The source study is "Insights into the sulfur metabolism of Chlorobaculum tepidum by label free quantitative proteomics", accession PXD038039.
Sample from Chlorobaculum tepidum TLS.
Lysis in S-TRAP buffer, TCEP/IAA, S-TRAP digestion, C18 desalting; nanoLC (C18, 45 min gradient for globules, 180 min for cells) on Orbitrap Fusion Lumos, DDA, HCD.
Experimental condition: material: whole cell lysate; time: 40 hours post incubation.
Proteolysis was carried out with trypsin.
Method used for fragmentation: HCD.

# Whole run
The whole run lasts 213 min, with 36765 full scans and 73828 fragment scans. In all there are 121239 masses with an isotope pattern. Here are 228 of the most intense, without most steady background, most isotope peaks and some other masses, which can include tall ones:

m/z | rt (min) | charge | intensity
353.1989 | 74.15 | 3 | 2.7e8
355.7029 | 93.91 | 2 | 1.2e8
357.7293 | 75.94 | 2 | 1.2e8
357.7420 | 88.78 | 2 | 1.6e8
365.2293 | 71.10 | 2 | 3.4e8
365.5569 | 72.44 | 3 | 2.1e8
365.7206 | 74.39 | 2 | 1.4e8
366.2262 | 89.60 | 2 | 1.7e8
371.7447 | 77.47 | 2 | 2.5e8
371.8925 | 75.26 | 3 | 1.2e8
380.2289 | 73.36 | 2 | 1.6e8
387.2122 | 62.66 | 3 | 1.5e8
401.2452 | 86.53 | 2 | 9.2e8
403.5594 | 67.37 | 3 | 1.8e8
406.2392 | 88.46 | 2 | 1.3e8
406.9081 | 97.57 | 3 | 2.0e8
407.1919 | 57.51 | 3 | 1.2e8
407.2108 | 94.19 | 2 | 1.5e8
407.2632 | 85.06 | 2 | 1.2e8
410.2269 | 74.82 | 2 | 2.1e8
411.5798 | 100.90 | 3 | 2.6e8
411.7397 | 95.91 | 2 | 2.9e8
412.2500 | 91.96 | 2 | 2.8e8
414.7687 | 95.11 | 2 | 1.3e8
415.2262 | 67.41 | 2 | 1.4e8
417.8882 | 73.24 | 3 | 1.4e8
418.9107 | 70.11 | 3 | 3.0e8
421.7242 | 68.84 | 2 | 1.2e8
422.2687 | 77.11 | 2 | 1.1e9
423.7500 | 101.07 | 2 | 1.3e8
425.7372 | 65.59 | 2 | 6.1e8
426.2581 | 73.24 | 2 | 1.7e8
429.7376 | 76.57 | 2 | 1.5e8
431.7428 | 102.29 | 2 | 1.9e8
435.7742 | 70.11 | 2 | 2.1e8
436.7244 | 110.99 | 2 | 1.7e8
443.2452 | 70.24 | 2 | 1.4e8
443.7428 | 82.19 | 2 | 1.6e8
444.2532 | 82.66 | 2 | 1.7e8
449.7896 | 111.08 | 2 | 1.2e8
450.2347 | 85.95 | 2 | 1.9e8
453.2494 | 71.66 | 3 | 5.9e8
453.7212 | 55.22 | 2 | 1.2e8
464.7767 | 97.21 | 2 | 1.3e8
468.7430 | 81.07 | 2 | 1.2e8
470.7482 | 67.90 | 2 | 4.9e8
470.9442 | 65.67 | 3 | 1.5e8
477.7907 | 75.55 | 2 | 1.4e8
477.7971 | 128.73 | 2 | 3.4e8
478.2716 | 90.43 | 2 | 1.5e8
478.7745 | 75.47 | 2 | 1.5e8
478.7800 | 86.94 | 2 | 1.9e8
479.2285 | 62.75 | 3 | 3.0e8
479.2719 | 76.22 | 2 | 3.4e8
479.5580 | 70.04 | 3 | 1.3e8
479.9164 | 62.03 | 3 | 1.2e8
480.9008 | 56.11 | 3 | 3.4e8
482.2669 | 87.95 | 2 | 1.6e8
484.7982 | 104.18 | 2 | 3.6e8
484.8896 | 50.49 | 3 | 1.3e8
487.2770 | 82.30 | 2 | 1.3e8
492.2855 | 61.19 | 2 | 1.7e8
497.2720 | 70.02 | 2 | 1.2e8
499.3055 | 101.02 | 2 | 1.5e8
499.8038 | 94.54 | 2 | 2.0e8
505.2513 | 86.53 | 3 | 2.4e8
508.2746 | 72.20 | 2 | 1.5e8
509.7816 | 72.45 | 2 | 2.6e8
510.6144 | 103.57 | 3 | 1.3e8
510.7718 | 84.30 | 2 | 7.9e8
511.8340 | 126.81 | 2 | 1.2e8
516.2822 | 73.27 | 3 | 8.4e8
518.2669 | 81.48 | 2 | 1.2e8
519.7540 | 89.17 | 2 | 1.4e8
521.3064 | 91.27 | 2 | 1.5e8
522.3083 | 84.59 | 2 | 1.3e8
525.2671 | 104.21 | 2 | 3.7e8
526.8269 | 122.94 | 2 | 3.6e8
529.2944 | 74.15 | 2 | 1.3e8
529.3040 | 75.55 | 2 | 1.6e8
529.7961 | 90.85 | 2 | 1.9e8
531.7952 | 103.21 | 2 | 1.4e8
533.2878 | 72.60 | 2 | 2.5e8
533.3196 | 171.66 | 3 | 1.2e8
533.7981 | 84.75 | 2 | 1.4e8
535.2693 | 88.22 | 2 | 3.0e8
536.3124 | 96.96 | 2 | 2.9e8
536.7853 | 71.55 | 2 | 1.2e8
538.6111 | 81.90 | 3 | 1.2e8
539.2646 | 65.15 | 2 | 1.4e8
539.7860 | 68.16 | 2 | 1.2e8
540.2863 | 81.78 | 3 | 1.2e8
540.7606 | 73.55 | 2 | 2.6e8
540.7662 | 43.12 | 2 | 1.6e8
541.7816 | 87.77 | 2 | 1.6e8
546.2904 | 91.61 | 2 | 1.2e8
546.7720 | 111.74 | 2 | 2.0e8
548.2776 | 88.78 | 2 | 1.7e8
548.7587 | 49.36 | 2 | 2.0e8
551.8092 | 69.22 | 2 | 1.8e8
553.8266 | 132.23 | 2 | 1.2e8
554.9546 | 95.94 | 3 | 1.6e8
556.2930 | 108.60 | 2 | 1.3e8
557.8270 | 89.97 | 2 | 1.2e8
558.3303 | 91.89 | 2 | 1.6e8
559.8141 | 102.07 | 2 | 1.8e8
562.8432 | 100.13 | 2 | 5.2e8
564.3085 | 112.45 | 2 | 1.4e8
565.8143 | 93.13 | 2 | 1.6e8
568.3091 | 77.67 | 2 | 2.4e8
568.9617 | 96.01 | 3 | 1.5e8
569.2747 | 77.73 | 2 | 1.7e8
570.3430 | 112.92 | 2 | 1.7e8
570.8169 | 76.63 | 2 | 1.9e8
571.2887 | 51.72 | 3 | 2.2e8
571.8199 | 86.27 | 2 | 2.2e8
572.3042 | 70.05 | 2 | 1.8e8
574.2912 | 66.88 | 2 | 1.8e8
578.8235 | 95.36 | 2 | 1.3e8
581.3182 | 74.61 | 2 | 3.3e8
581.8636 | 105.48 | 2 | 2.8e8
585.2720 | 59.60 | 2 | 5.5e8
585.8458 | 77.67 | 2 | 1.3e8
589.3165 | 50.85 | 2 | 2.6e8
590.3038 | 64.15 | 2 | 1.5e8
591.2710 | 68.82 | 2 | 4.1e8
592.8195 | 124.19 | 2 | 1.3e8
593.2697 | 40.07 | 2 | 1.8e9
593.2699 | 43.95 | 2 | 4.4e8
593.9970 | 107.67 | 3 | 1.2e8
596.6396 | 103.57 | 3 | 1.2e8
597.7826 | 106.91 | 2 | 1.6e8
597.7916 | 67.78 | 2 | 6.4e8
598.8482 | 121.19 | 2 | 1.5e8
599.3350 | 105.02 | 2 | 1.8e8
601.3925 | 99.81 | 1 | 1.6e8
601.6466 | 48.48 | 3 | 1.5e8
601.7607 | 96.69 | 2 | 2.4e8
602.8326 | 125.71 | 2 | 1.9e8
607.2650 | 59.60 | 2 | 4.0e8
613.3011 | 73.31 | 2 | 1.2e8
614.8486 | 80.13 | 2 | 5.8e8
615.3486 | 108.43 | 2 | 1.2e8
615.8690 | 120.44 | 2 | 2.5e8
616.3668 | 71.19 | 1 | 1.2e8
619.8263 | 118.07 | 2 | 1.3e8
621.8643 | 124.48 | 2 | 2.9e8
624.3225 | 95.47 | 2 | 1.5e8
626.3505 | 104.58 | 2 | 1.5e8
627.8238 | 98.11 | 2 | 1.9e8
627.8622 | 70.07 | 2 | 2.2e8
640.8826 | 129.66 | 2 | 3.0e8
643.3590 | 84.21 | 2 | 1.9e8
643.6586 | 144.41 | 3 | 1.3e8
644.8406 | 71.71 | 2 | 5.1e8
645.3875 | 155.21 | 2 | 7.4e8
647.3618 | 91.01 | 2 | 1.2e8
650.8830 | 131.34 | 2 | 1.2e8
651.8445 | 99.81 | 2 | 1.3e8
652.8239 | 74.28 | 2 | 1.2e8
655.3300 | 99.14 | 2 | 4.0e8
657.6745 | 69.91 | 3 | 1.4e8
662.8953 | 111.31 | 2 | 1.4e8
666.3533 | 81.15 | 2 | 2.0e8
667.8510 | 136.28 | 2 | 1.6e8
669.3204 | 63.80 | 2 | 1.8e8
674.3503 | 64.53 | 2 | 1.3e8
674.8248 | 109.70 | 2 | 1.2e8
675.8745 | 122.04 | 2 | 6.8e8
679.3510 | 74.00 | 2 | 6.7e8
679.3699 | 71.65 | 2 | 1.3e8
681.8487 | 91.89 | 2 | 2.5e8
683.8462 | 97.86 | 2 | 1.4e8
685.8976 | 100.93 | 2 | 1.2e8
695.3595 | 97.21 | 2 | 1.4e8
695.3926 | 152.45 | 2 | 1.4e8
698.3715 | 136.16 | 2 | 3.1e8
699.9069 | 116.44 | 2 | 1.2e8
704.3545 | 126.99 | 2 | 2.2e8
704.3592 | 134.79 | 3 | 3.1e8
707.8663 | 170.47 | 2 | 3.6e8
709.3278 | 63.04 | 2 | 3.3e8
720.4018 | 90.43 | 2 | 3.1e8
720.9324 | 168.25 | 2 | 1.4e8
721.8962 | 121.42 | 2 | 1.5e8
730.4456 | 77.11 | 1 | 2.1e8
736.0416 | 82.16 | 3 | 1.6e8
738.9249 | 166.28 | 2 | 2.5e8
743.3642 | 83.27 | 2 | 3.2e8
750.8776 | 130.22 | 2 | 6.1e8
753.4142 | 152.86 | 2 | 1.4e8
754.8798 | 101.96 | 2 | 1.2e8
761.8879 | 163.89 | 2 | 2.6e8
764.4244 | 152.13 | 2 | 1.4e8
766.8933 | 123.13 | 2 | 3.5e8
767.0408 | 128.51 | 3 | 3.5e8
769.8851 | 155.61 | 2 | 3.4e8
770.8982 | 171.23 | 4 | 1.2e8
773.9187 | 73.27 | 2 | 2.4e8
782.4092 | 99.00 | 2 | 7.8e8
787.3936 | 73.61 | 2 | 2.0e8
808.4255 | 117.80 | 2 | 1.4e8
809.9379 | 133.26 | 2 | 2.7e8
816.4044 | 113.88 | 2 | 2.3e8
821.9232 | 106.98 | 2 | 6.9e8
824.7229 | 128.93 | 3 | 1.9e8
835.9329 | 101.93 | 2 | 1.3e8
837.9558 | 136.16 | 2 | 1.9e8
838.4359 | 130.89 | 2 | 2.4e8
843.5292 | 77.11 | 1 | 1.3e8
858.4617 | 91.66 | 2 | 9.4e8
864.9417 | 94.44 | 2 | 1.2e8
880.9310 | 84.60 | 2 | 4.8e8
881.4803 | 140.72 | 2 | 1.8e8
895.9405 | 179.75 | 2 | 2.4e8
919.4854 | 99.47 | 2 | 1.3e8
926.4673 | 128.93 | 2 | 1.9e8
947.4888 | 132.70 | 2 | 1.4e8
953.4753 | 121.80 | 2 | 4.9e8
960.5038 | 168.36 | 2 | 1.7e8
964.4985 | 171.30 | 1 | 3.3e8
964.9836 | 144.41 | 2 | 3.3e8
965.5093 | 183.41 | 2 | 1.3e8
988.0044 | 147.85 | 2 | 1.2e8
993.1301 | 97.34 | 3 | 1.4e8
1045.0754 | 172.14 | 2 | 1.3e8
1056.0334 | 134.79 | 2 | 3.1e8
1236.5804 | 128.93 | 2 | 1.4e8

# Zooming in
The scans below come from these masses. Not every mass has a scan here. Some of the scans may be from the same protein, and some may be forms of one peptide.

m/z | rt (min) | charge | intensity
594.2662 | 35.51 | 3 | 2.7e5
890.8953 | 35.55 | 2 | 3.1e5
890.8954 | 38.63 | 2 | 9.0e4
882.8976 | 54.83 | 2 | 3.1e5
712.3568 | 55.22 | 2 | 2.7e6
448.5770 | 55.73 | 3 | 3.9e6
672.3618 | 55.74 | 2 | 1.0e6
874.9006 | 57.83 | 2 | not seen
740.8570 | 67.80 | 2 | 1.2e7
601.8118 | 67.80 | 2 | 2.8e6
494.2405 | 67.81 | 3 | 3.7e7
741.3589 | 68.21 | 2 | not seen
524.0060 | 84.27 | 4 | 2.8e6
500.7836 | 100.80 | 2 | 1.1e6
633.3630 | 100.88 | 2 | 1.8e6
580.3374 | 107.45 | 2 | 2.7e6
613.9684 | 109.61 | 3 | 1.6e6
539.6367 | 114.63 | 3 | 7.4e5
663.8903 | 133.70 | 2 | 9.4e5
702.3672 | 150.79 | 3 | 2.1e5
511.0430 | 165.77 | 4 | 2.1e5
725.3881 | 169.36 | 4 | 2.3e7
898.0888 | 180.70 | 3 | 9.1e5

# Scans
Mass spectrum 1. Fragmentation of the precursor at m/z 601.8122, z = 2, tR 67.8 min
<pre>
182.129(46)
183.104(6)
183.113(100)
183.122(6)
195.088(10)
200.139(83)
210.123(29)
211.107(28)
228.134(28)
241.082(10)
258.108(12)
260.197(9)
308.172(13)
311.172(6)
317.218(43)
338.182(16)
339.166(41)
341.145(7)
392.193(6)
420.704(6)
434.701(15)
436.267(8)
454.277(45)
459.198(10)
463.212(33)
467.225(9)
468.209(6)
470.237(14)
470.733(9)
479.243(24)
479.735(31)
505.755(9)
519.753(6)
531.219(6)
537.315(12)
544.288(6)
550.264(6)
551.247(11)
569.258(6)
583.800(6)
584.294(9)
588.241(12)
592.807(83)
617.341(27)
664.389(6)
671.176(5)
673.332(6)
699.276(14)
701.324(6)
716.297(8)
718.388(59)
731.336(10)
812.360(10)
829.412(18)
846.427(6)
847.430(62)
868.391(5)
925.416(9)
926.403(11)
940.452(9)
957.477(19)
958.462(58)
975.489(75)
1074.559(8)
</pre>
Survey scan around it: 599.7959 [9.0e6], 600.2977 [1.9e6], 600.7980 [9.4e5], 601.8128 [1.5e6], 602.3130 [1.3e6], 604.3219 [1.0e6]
Fragment annotation: precursor-18^2 592.807, a2 200.139, y8 975.489, y7 847.430, y6 718.388, y8-17 958.462, y4 454.277, y3 317.218, b3-17 339.166, b8-18^2 463.212, y8-17^2 479.735, b2-18 210.123, b2-17 211.107, b2 228.134, y5 617.341, y8-18^2 479.243, y8-18 957.477, y7-18 829.412, b3-18 338.182, b7-18^2 434.701, int(HGI) 308.172, int(QE) 258.108, b8-17 926.403, int(TYHG) 459.198, b6-18 731.336, int(HG) 195.088, b8-18 925.416, b4-18 467.225, y2 260.197, y4-18 436.267, y9 1074.559, b4-17 468.209, b9-18^2 519.753, int(ETYH) 531.219, b5-17 569.258, b7-18 868.391
Proposed peptides: {"QVQETYHGIK": "near certain"}
Protein: NADH-quinone oxidoreductase subunit C (ndhJ, Q8KEC1)

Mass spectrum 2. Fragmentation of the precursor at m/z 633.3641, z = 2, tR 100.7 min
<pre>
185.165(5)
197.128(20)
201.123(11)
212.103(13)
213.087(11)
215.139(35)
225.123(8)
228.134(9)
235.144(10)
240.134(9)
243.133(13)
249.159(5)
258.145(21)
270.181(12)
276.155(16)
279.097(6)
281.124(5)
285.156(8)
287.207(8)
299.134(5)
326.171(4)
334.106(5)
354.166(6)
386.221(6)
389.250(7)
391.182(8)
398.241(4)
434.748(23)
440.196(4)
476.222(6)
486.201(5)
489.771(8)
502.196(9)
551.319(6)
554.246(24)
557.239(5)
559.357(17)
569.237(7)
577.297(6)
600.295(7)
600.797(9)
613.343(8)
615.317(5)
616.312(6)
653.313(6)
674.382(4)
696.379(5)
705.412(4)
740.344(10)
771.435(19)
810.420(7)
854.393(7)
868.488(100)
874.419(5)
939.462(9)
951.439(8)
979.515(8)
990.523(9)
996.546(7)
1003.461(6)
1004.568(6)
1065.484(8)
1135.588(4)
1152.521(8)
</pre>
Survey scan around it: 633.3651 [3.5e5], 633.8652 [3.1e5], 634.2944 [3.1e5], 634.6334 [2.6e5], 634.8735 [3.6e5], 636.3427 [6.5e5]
Fragment annotation: y8 868.488, y8^2 434.748, y7 771.435, y5 559.357, b3 270.181, y9-17 979.515, int(GVQ) 285.156, y9-18^2 489.771, y3 389.250, y9 996.546, y7^2 386.221, b4 398.241, y6 674.382
Proposed peptides: {"IGVQPPDAVTIR": "near certain"}
Protein: AslB/AtsB family protein (CT0417, Q8KFB0)

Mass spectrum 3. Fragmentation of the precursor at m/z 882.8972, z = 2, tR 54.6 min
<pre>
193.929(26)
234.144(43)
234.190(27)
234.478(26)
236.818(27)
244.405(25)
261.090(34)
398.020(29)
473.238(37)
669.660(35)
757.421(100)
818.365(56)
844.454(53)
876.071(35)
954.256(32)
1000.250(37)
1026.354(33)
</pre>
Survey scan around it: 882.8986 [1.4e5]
Fragment annotation: y7 757.421, y8 844.454, y2 234.144, y4-17 473.238, b2 261.090
Proposed peptides: {"MEEAANQM[+15.9949]SPAVQQSK": "very likely"}
Protein: NADH-quinone oxidoreductase subunit C (ndhJ, Q8KEC1)

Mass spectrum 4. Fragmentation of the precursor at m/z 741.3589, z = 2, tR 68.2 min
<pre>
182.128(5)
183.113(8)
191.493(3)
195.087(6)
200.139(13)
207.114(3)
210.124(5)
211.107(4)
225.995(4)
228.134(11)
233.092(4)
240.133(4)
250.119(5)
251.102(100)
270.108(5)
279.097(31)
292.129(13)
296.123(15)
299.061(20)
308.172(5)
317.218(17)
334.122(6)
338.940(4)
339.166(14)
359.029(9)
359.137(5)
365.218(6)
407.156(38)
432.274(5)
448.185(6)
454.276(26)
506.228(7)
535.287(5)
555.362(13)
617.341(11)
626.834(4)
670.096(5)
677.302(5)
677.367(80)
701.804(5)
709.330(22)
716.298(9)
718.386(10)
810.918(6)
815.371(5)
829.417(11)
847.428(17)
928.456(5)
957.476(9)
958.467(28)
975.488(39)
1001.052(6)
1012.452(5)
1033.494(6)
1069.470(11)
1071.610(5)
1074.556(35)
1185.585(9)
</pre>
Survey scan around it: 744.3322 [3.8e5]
Fragment annotation: a2 251.102, y8 975.488, b3 407.156, y9 1074.556, b2 279.097, y8-17 958.467, y4 454.276, y3 317.218, y7 847.428, int(QV-28) 200.139, int(YQ) 292.129, y7-18 829.417, int(QV) 228.134, y5 617.341, y6 718.386, y8-18 957.476, y10-17 1185.585, b4 506.228, int(HG) 195.087, int(HGI) 308.172
Proposed peptides: {"DYQVQETYHGIK as its M+1 isotope": "near certain"}
Protein: NADH-quinone oxidoreductase subunit C (ndhJ, Q8KEC1)

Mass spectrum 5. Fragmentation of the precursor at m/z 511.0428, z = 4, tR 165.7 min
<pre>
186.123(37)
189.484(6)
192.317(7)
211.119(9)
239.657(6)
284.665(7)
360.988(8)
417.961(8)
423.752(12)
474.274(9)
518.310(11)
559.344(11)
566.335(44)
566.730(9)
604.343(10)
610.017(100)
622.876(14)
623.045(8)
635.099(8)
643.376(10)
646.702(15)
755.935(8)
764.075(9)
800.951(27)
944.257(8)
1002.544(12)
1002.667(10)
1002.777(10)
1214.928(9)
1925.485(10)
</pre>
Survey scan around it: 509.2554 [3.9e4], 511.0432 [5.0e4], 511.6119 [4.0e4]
Fragment annotation: y16^3 610.017, y10^2 566.335, a2 186.123, y14^2 800.951, y11^2 622.876, y7^2 423.752, y4 518.310, y8^2 474.274
Proposed peptides: {"NVARPMQILATATRPFVR": "very likely"}
Protein: CBS domain protein (CT0541, Q8KEZ1)

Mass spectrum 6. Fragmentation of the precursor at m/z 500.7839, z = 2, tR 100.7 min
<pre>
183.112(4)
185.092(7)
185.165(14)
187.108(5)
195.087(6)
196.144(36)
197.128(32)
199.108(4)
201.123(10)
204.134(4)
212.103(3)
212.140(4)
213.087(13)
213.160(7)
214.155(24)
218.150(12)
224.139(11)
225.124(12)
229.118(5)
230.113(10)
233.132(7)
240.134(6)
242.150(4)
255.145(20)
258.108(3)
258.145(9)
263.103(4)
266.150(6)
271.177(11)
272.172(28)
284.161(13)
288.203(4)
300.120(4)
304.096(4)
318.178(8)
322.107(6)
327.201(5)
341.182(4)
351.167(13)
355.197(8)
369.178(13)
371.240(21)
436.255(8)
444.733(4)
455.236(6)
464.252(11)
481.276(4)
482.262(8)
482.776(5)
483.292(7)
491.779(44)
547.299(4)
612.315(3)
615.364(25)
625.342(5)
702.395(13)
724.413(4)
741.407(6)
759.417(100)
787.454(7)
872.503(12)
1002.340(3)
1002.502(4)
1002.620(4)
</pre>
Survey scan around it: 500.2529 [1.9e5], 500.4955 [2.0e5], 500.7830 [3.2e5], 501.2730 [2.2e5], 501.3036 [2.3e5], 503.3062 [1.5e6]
Fragment annotation: y7 759.417, precursor-18^2 491.779, int(VP) 197.128, y2 272.172, y5 615.364, a2 214.155, y3 371.240, y2-17 255.145, b4-17 369.178, y6 702.395, b2-17 225.124, y8 872.503, b2-18 224.139, a3 271.177, int(SL) 201.123, int(LGS) 258.145, b5-17 482.262, int(LGS-18) 240.134, y7-18 741.407, b2 242.150, int(SL-18) 183.112, b5-18 481.276, b6-18 612.315
Proposed peptides: {"QLGSLMVPR": "near certain"}
Protein: CBS domain protein (CT0541, Q8KEZ1)

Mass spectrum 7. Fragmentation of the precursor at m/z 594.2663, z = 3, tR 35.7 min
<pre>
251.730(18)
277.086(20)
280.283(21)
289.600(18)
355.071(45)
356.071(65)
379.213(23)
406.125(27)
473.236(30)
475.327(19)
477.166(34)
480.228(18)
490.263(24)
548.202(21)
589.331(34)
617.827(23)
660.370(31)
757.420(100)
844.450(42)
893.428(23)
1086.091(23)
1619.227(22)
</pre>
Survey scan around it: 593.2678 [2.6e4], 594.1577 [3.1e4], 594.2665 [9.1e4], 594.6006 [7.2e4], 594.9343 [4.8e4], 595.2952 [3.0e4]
Compared with scan 3, this peptide measures about 16.00 Da heavier. Shared peaks include scan 3's y7 and y8. Shifted by that mass: scan 3's b2 to 277.086.
Fragment annotation: y7 757.420, y8 844.450, y5 589.331, b4 477.166, y6 660.370, y4-17 473.236, b3 406.125, y4 490.263, y7^2 379.213, b5 548.202, b2 277.086
Proposed peptides: {"M[+15.9949]EEAANQM[+15.9949]SPAVQQSK": "near certain"}
Protein: NADH-quinone oxidoreductase subunit C (ndhJ, Q8KEC1)

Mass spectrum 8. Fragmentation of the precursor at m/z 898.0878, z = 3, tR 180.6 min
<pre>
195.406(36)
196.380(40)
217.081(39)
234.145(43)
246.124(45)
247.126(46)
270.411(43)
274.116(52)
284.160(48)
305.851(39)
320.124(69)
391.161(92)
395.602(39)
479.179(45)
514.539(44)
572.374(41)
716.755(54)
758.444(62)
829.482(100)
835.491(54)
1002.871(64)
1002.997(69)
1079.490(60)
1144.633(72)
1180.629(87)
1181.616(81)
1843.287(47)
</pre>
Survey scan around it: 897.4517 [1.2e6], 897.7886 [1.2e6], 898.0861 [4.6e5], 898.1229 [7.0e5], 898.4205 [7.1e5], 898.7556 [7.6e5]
Fragment annotation: b4 391.161, y10 1180.629, b3 320.124, y2 234.145
Proposed peptides: {"FGDAISEFDANPTM[+15.9949]PFFEVLDVSK": "toss-up"}
Protein: NADH-quinone oxidoreductase subunit C (ndhJ, Q8KEC1), if the peptide is right

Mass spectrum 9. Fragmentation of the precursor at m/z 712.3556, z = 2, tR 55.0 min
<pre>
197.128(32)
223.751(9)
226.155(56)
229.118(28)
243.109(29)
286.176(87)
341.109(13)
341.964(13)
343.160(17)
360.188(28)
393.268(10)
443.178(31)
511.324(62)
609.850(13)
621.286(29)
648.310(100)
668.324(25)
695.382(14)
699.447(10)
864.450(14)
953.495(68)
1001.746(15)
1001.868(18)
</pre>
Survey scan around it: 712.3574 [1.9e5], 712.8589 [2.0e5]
Fragment annotation: y3 286.176, y9 953.495, y5 511.324, int(PTED) 443.178, b2 229.118, int(PTEDPK) 668.324, b3 343.160
Proposed peptides: {"IDNQPTEDPKPVA": "very likely"}
Protein: CBS domain protein (CT0541, Q8KEZ1)

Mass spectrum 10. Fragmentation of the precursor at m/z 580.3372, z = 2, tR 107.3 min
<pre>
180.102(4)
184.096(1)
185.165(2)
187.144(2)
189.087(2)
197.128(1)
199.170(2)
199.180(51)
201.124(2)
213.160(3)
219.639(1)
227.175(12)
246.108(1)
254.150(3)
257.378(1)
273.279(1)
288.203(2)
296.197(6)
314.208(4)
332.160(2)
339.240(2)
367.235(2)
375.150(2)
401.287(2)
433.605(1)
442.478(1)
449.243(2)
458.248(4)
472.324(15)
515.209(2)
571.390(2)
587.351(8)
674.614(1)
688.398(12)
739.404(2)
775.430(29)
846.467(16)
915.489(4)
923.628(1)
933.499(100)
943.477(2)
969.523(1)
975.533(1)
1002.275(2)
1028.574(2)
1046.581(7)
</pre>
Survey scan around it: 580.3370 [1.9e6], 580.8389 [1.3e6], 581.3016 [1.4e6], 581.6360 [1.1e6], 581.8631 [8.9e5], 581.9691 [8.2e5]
Fragment annotation: y9 933.499, a2 199.180, y7 775.430, y8 846.467, y4 472.324, b2 227.175, y6 688.398, y5 587.351, y10 1046.581, b3-18 296.197, y9-18^2 458.248, y9-18 915.489, b3 314.208, y2 288.203, int(ST) 189.087, y3 401.287, int(LS) 201.124, int(ASTD) 375.150, y10-18 1028.574, b4-18 367.235, int(SAS) 246.108
Proposed peptides: {"LLSASTDAILR": "near certain"}
Protein: CBS domain protein (CT0541, Q8KEZ1)

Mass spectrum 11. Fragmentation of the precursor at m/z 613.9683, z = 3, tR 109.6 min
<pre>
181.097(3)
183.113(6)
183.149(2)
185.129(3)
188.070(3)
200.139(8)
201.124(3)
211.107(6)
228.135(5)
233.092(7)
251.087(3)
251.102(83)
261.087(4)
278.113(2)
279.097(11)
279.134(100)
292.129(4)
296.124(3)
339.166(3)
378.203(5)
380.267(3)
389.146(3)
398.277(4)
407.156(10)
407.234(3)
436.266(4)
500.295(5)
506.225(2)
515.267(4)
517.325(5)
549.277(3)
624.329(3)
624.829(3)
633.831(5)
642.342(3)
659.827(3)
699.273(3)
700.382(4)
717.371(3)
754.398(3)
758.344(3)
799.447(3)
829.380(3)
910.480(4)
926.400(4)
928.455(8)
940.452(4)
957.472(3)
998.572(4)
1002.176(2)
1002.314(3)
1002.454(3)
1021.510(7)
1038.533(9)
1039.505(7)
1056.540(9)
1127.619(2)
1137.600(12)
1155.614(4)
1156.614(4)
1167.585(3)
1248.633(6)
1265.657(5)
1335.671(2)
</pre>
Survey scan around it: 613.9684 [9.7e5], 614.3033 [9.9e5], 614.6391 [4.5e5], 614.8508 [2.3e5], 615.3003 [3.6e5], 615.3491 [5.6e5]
Fragment annotation: y2 279.134, a2 251.102, b2 279.097, b3 407.156, int(QV-28) 200.139, int(QV) 228.135, y3 378.203, int(HGIK) 436.266, int(GIKV) 398.277, b2-18 261.087, int(YQ) 292.129, b3-18 389.146, y7^2 407.234, y12^2 717.371, b4 506.225
Proposed peptides: {"DYQVQETYHGIKVPY": "very likely"}
Protein: NADH-quinone oxidoreductase subunit C (ndhJ, Q8KEC1)

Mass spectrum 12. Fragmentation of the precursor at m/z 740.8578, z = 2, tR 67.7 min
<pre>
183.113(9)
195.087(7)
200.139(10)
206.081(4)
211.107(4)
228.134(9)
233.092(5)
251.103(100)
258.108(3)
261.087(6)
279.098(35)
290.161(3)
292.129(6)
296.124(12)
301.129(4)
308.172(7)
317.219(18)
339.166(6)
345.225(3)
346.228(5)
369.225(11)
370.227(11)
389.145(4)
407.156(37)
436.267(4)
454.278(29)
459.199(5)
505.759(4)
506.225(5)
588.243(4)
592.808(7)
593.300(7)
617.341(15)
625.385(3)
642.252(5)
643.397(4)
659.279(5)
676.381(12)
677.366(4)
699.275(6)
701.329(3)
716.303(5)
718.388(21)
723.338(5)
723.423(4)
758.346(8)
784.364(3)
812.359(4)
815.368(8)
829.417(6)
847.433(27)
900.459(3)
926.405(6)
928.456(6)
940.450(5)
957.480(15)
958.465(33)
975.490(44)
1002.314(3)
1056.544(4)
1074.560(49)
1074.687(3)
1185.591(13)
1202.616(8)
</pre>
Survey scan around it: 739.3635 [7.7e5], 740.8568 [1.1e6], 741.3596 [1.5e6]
Compared with scan 1, this peptide measures about 278.09 Da heavier. The two peak together, so the shorter may have broken off the longer in the ion source. Recurring here: scan 1's y3, y4, y5, y6, y7, y8 and y9. Moved by the same mass: that scan's b2 to 506.225 (b4 here).
Fragment annotation: a2 251.103, y9 1074.560, y8 975.490, b3 407.156, b2 279.098, y8-17 958.465, y4 454.278, y7 847.433, y6 718.388, y3 317.219, y5 617.341, y8-18 957.480, y10-17 1185.591, int(QV-28) 200.139, int(QV) 228.134, y10 1202.616, int(HGI) 308.172, int(HG) 195.087, y10-18^2 592.808, y10-17^2 593.300, b2-18 261.087, y7-18 829.417, int(YQ) 292.129, b4 506.225, int(TYHG) 459.199, y4-18 436.267, y9-18 1056.544, b3-18 389.145, int(YH) 301.129, int(QE) 258.108
Proposed peptides: {"DYQVQETYHGIK": "near certain"}
Protein: NADH-quinone oxidoreductase subunit C (ndhJ, Q8KEC1)

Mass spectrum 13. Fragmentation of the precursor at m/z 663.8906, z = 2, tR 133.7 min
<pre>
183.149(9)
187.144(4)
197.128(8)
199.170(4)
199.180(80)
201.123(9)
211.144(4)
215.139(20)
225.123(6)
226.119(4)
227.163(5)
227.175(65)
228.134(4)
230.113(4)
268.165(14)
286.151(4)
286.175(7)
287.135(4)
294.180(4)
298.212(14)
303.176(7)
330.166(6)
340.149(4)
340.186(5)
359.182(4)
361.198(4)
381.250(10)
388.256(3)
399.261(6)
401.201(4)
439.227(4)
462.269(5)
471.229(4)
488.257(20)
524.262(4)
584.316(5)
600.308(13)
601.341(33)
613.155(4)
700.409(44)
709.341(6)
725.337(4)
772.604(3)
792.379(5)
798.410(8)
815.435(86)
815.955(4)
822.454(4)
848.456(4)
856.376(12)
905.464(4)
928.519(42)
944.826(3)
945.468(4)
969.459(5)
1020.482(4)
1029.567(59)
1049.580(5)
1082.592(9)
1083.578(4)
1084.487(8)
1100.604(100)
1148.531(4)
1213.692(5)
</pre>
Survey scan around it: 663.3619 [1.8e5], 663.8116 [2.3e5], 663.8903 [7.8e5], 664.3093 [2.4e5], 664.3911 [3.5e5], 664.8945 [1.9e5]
Fragment annotation: y10 1100.604, y7 815.435, a2 199.180, b2 227.175, y9 1029.567, y6 700.409, y8 928.519, y5 601.341, int(TL) 215.139, y4 488.257, b3 298.212, int(LAT-18) 268.165, b4-18 381.250, y10-18 1082.592, int(TL-18) 197.128, y7-17 798.410, y2 303.176, int(LAT) 286.175, int(TLD) 330.166, b4 399.261, y11 1213.692, y5-17 584.316, int(TL-28) 187.144, y10-17 1083.578, y4-17 471.229, int(LN) 228.134, int(ATLD) 401.201, y2-17 286.151
Proposed peptides: {"LLATLDVLNAQR": "near certain"}
Protein: AslB/AtsB family protein (CT0417, Q8KFB0)

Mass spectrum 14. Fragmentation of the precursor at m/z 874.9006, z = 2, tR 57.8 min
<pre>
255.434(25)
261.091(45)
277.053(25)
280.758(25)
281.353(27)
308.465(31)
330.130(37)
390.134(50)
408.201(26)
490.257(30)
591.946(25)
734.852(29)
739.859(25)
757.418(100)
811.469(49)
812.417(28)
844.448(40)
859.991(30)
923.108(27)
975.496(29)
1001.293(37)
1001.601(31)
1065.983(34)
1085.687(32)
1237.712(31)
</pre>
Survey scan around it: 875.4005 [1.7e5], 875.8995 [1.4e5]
Compared with scan 3, this peptide measures about 15.99 Da lighter. Recurring here: scan 3's b2, y7 and y8.
Fragment annotation: y7 757.418, b3 390.134, b2 261.091, y8 844.448, int(EEA) 330.130, y4 490.257, y9 975.496
Proposed peptides: {"MEEAANQMSPAVQQSK": "very likely"}
Protein: NADH-quinone oxidoreductase subunit C (ndhJ, Q8KEC1)

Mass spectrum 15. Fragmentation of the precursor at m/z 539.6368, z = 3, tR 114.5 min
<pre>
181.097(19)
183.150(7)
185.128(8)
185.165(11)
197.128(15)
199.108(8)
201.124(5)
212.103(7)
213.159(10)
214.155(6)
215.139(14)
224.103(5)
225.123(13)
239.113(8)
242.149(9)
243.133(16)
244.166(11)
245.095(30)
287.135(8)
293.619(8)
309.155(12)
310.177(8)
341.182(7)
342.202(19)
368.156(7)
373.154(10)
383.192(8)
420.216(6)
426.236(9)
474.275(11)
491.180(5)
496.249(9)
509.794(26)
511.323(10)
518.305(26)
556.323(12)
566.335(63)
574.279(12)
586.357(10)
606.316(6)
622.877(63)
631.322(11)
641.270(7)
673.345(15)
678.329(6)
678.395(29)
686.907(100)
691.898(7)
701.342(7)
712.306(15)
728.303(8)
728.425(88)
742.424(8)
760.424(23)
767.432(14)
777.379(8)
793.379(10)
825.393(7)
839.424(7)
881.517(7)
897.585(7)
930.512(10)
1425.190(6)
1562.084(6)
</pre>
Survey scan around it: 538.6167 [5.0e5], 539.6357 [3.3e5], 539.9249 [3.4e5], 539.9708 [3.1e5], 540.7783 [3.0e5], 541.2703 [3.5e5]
Relative to scan 5, this peptide measures about 424.25 Da lighter. Recurring here: that scan's y4, y8^2, y10^2 and y11^2.
Fragment annotation: y12^2 686.907, y13-64^2 728.425, y10^2 566.335, y11^2 622.877, b2 245.095, y12-17^2 678.395, y4 518.305, y9^2 509.794, y13^2 760.424, b2-64 181.097, b3-64 309.155, y8^2 474.275, b3 373.154, y8-17 930.512, int(QI) 242.149, int(LA) 185.128, int(QI-28) 214.155
Proposed peptides: {"PM[+15.9949]QILATATRPFVR": "near certain"}
Protein: CBS domain protein (CT0541, Q8KEZ1)

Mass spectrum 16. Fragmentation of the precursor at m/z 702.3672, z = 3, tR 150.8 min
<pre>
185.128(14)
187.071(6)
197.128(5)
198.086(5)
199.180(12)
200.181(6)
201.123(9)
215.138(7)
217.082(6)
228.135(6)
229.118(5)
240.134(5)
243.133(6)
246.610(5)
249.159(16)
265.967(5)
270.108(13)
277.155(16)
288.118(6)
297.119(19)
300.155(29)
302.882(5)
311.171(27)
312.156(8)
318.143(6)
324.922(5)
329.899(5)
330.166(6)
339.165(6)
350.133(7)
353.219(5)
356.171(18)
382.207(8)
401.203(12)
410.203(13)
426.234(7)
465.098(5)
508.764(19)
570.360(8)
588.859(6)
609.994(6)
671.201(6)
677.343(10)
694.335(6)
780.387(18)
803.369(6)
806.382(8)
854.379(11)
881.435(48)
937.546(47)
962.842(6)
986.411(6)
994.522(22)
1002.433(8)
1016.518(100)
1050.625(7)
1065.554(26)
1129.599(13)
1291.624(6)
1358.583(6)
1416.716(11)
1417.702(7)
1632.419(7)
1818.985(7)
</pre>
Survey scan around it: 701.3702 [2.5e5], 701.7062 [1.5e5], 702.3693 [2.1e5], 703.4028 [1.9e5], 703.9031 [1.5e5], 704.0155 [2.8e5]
Fragment annotation: y8 1016.518, b3 300.155, y8^2 508.764, y9 1129.599, int(DTA-18) 270.108, int(LDTA) 401.203, y12 1416.716, y5 677.343, y6 806.382, b2 187.071, y5-18^2 330.166, int(DTA) 288.118
Proposed peptides: {"ADIIYLDTALPLEENMKR": "very likely"}
Protein: CBS domain protein (CT0541, Q8KEZ1)

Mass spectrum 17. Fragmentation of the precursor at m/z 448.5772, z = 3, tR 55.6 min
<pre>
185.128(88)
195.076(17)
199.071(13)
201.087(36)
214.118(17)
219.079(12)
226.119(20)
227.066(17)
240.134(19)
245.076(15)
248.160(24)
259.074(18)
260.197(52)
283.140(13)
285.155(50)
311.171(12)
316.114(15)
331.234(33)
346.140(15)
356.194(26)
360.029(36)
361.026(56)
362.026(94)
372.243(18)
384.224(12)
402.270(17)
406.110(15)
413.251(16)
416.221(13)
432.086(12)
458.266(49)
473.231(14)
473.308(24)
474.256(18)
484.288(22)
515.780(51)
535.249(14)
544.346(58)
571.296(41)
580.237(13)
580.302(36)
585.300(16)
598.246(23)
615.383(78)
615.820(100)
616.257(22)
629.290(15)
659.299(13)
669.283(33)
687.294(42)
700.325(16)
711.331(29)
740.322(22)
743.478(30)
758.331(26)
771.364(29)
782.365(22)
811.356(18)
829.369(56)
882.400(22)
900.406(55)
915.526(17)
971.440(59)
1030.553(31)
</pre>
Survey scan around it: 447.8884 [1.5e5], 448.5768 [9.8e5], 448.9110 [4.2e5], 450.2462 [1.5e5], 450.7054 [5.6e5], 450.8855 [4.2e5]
Fragment annotation: y13^2 615.820, b2 185.128, y7 615.383, y6 544.346, y2 260.197, y11^2 515.780, int(AAAA) 285.155, y10^2 458.266, y12-18^2 571.296, y12^2 580.302, int(AE) 201.087, y3 331.234, y11 1030.553, y8 743.478, b7-18 711.331, y5 473.308, b8-18 782.365, y8^2 372.243, y10 915.526, y4 402.270, int(ED-18) 227.066, int(AAA) 214.118, int(ED) 245.076, int(AED) 316.114
Proposed peptides: {"LAEDGDKAAAAAIK": "near certain"}
Protein: CBS domain protein (CT0541, Q8KEZ1)

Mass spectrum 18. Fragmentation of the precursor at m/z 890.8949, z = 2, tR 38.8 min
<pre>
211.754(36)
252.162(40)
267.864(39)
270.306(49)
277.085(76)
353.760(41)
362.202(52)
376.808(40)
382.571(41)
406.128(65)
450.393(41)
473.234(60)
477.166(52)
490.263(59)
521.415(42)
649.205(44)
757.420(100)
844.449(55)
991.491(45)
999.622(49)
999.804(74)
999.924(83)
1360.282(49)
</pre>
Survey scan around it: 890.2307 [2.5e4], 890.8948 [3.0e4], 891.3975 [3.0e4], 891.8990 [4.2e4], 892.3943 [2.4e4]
The same neutral mass as scan 7, at another charge, but 3 min later. The peaks in common include that scan's b2, b3, b4, y4, y7 and y8.
Fragment annotation: y7 757.420, b2 277.085, b3 406.128, y4-17 473.234, y4 490.263, y8 844.449, b4 477.166, y3 362.202, y9 991.491
Proposed peptides: {"M[+15.9949]EEAANQM[+15.9949]SPAVQQSK": "near certain"}
Protein: NADH-quinone oxidoreductase subunit C (ndhJ, Q8KEC1)

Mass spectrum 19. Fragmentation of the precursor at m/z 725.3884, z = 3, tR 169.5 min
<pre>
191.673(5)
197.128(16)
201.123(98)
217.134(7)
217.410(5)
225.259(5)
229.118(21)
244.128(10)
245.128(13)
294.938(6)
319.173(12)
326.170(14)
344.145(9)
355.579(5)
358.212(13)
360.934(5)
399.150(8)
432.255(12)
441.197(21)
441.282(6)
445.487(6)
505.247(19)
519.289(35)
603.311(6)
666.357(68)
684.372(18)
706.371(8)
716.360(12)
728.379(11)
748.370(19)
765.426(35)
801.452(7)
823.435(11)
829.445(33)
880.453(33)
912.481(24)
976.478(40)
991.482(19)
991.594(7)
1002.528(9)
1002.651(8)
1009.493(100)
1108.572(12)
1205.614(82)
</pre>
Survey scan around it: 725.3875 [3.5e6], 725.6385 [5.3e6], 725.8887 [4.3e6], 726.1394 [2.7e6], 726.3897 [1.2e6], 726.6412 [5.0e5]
Fragment annotation: no assignments
Proposed peptides: not identified

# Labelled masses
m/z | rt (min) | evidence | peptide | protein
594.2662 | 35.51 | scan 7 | M[+15.9949]EEAANQM[+15.9949]SPAVQQSK | ndhJ
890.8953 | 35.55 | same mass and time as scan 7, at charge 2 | M[+15.9949]EEAANQM[+15.9949]SPAVQQSK | ndhJ
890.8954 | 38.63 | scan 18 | M[+15.9949]EEAANQM[+15.9949]SPAVQQSK | ndhJ
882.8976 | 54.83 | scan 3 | MEEAANQM[+15.9949]SPAVQQSK | ndhJ
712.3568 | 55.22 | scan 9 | IDNQPTEDPKPVA | CBS domain protein (Q8KEZ1)
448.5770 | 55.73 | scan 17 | LAEDGDKAAAAAIK | CBS domain protein (Q8KEZ1)
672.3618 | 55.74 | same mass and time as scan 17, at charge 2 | LAEDGDKAAAAAIK | CBS domain protein (Q8KEZ1)
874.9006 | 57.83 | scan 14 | MEEAANQMSPAVQQSK | ndhJ
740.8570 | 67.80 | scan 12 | DYQVQETYHGIK | ndhJ
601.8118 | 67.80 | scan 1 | QVQETYHGIK | ndhJ
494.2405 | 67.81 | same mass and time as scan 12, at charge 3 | DYQVQETYHGIK | ndhJ
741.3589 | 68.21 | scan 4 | DYQVQETYHGIK as its M+1 isotope | ndhJ
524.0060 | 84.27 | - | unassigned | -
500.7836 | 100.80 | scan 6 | QLGSLMVPR | CBS domain protein (Q8KEZ1)
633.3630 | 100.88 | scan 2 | IGVQPPDAVTIR | AslB/AtsB family protein (Q8KFB0)
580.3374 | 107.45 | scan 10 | LLSASTDAILR | CBS domain protein (Q8KEZ1)
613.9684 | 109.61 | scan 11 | DYQVQETYHGIKVPY | ndhJ
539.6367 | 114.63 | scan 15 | PM[+15.9949]QILATATRPFVR | CBS domain protein (Q8KEZ1)
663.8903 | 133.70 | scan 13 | LLATLDVLNAQR | AslB/AtsB family protein (Q8KFB0)
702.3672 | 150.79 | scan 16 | ADIIYLDTALPLEENMKR | CBS domain protein (Q8KEZ1)
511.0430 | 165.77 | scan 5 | NVARPMQILATATRPFVR | CBS domain protein (Q8KEZ1)
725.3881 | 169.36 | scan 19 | unassigned | -
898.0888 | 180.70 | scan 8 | FGDAISEFDANPTM[+15.9949]PFFEVLDVSK (uncertain) | ndhJ, if the peptide is right

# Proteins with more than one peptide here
- Scans 1, 3, 4, 7, 11, 12, 14 and 18: 4 peptides of NADH-quinone oxidoreductase subunit C (ndhJ, Q8KEC1). These scans cover residues 1-16 and 159-173 of its 173 residues. Scan 8 may belong here too.
- Scans 2 and 13: 2 peptides of AslB/AtsB family protein (CT0417, Q8KFB0). These scans cover residues 182-193 and 199-210 of its 336 residues.
- Scans 5, 6, 9, 10, 15, 16 and 17: 7 peptides of CBS domain protein (CT0541, Q8KEZ1). These scans cover residues 35-48, 136-164, 212-238 and 427-439 of its 439 residues.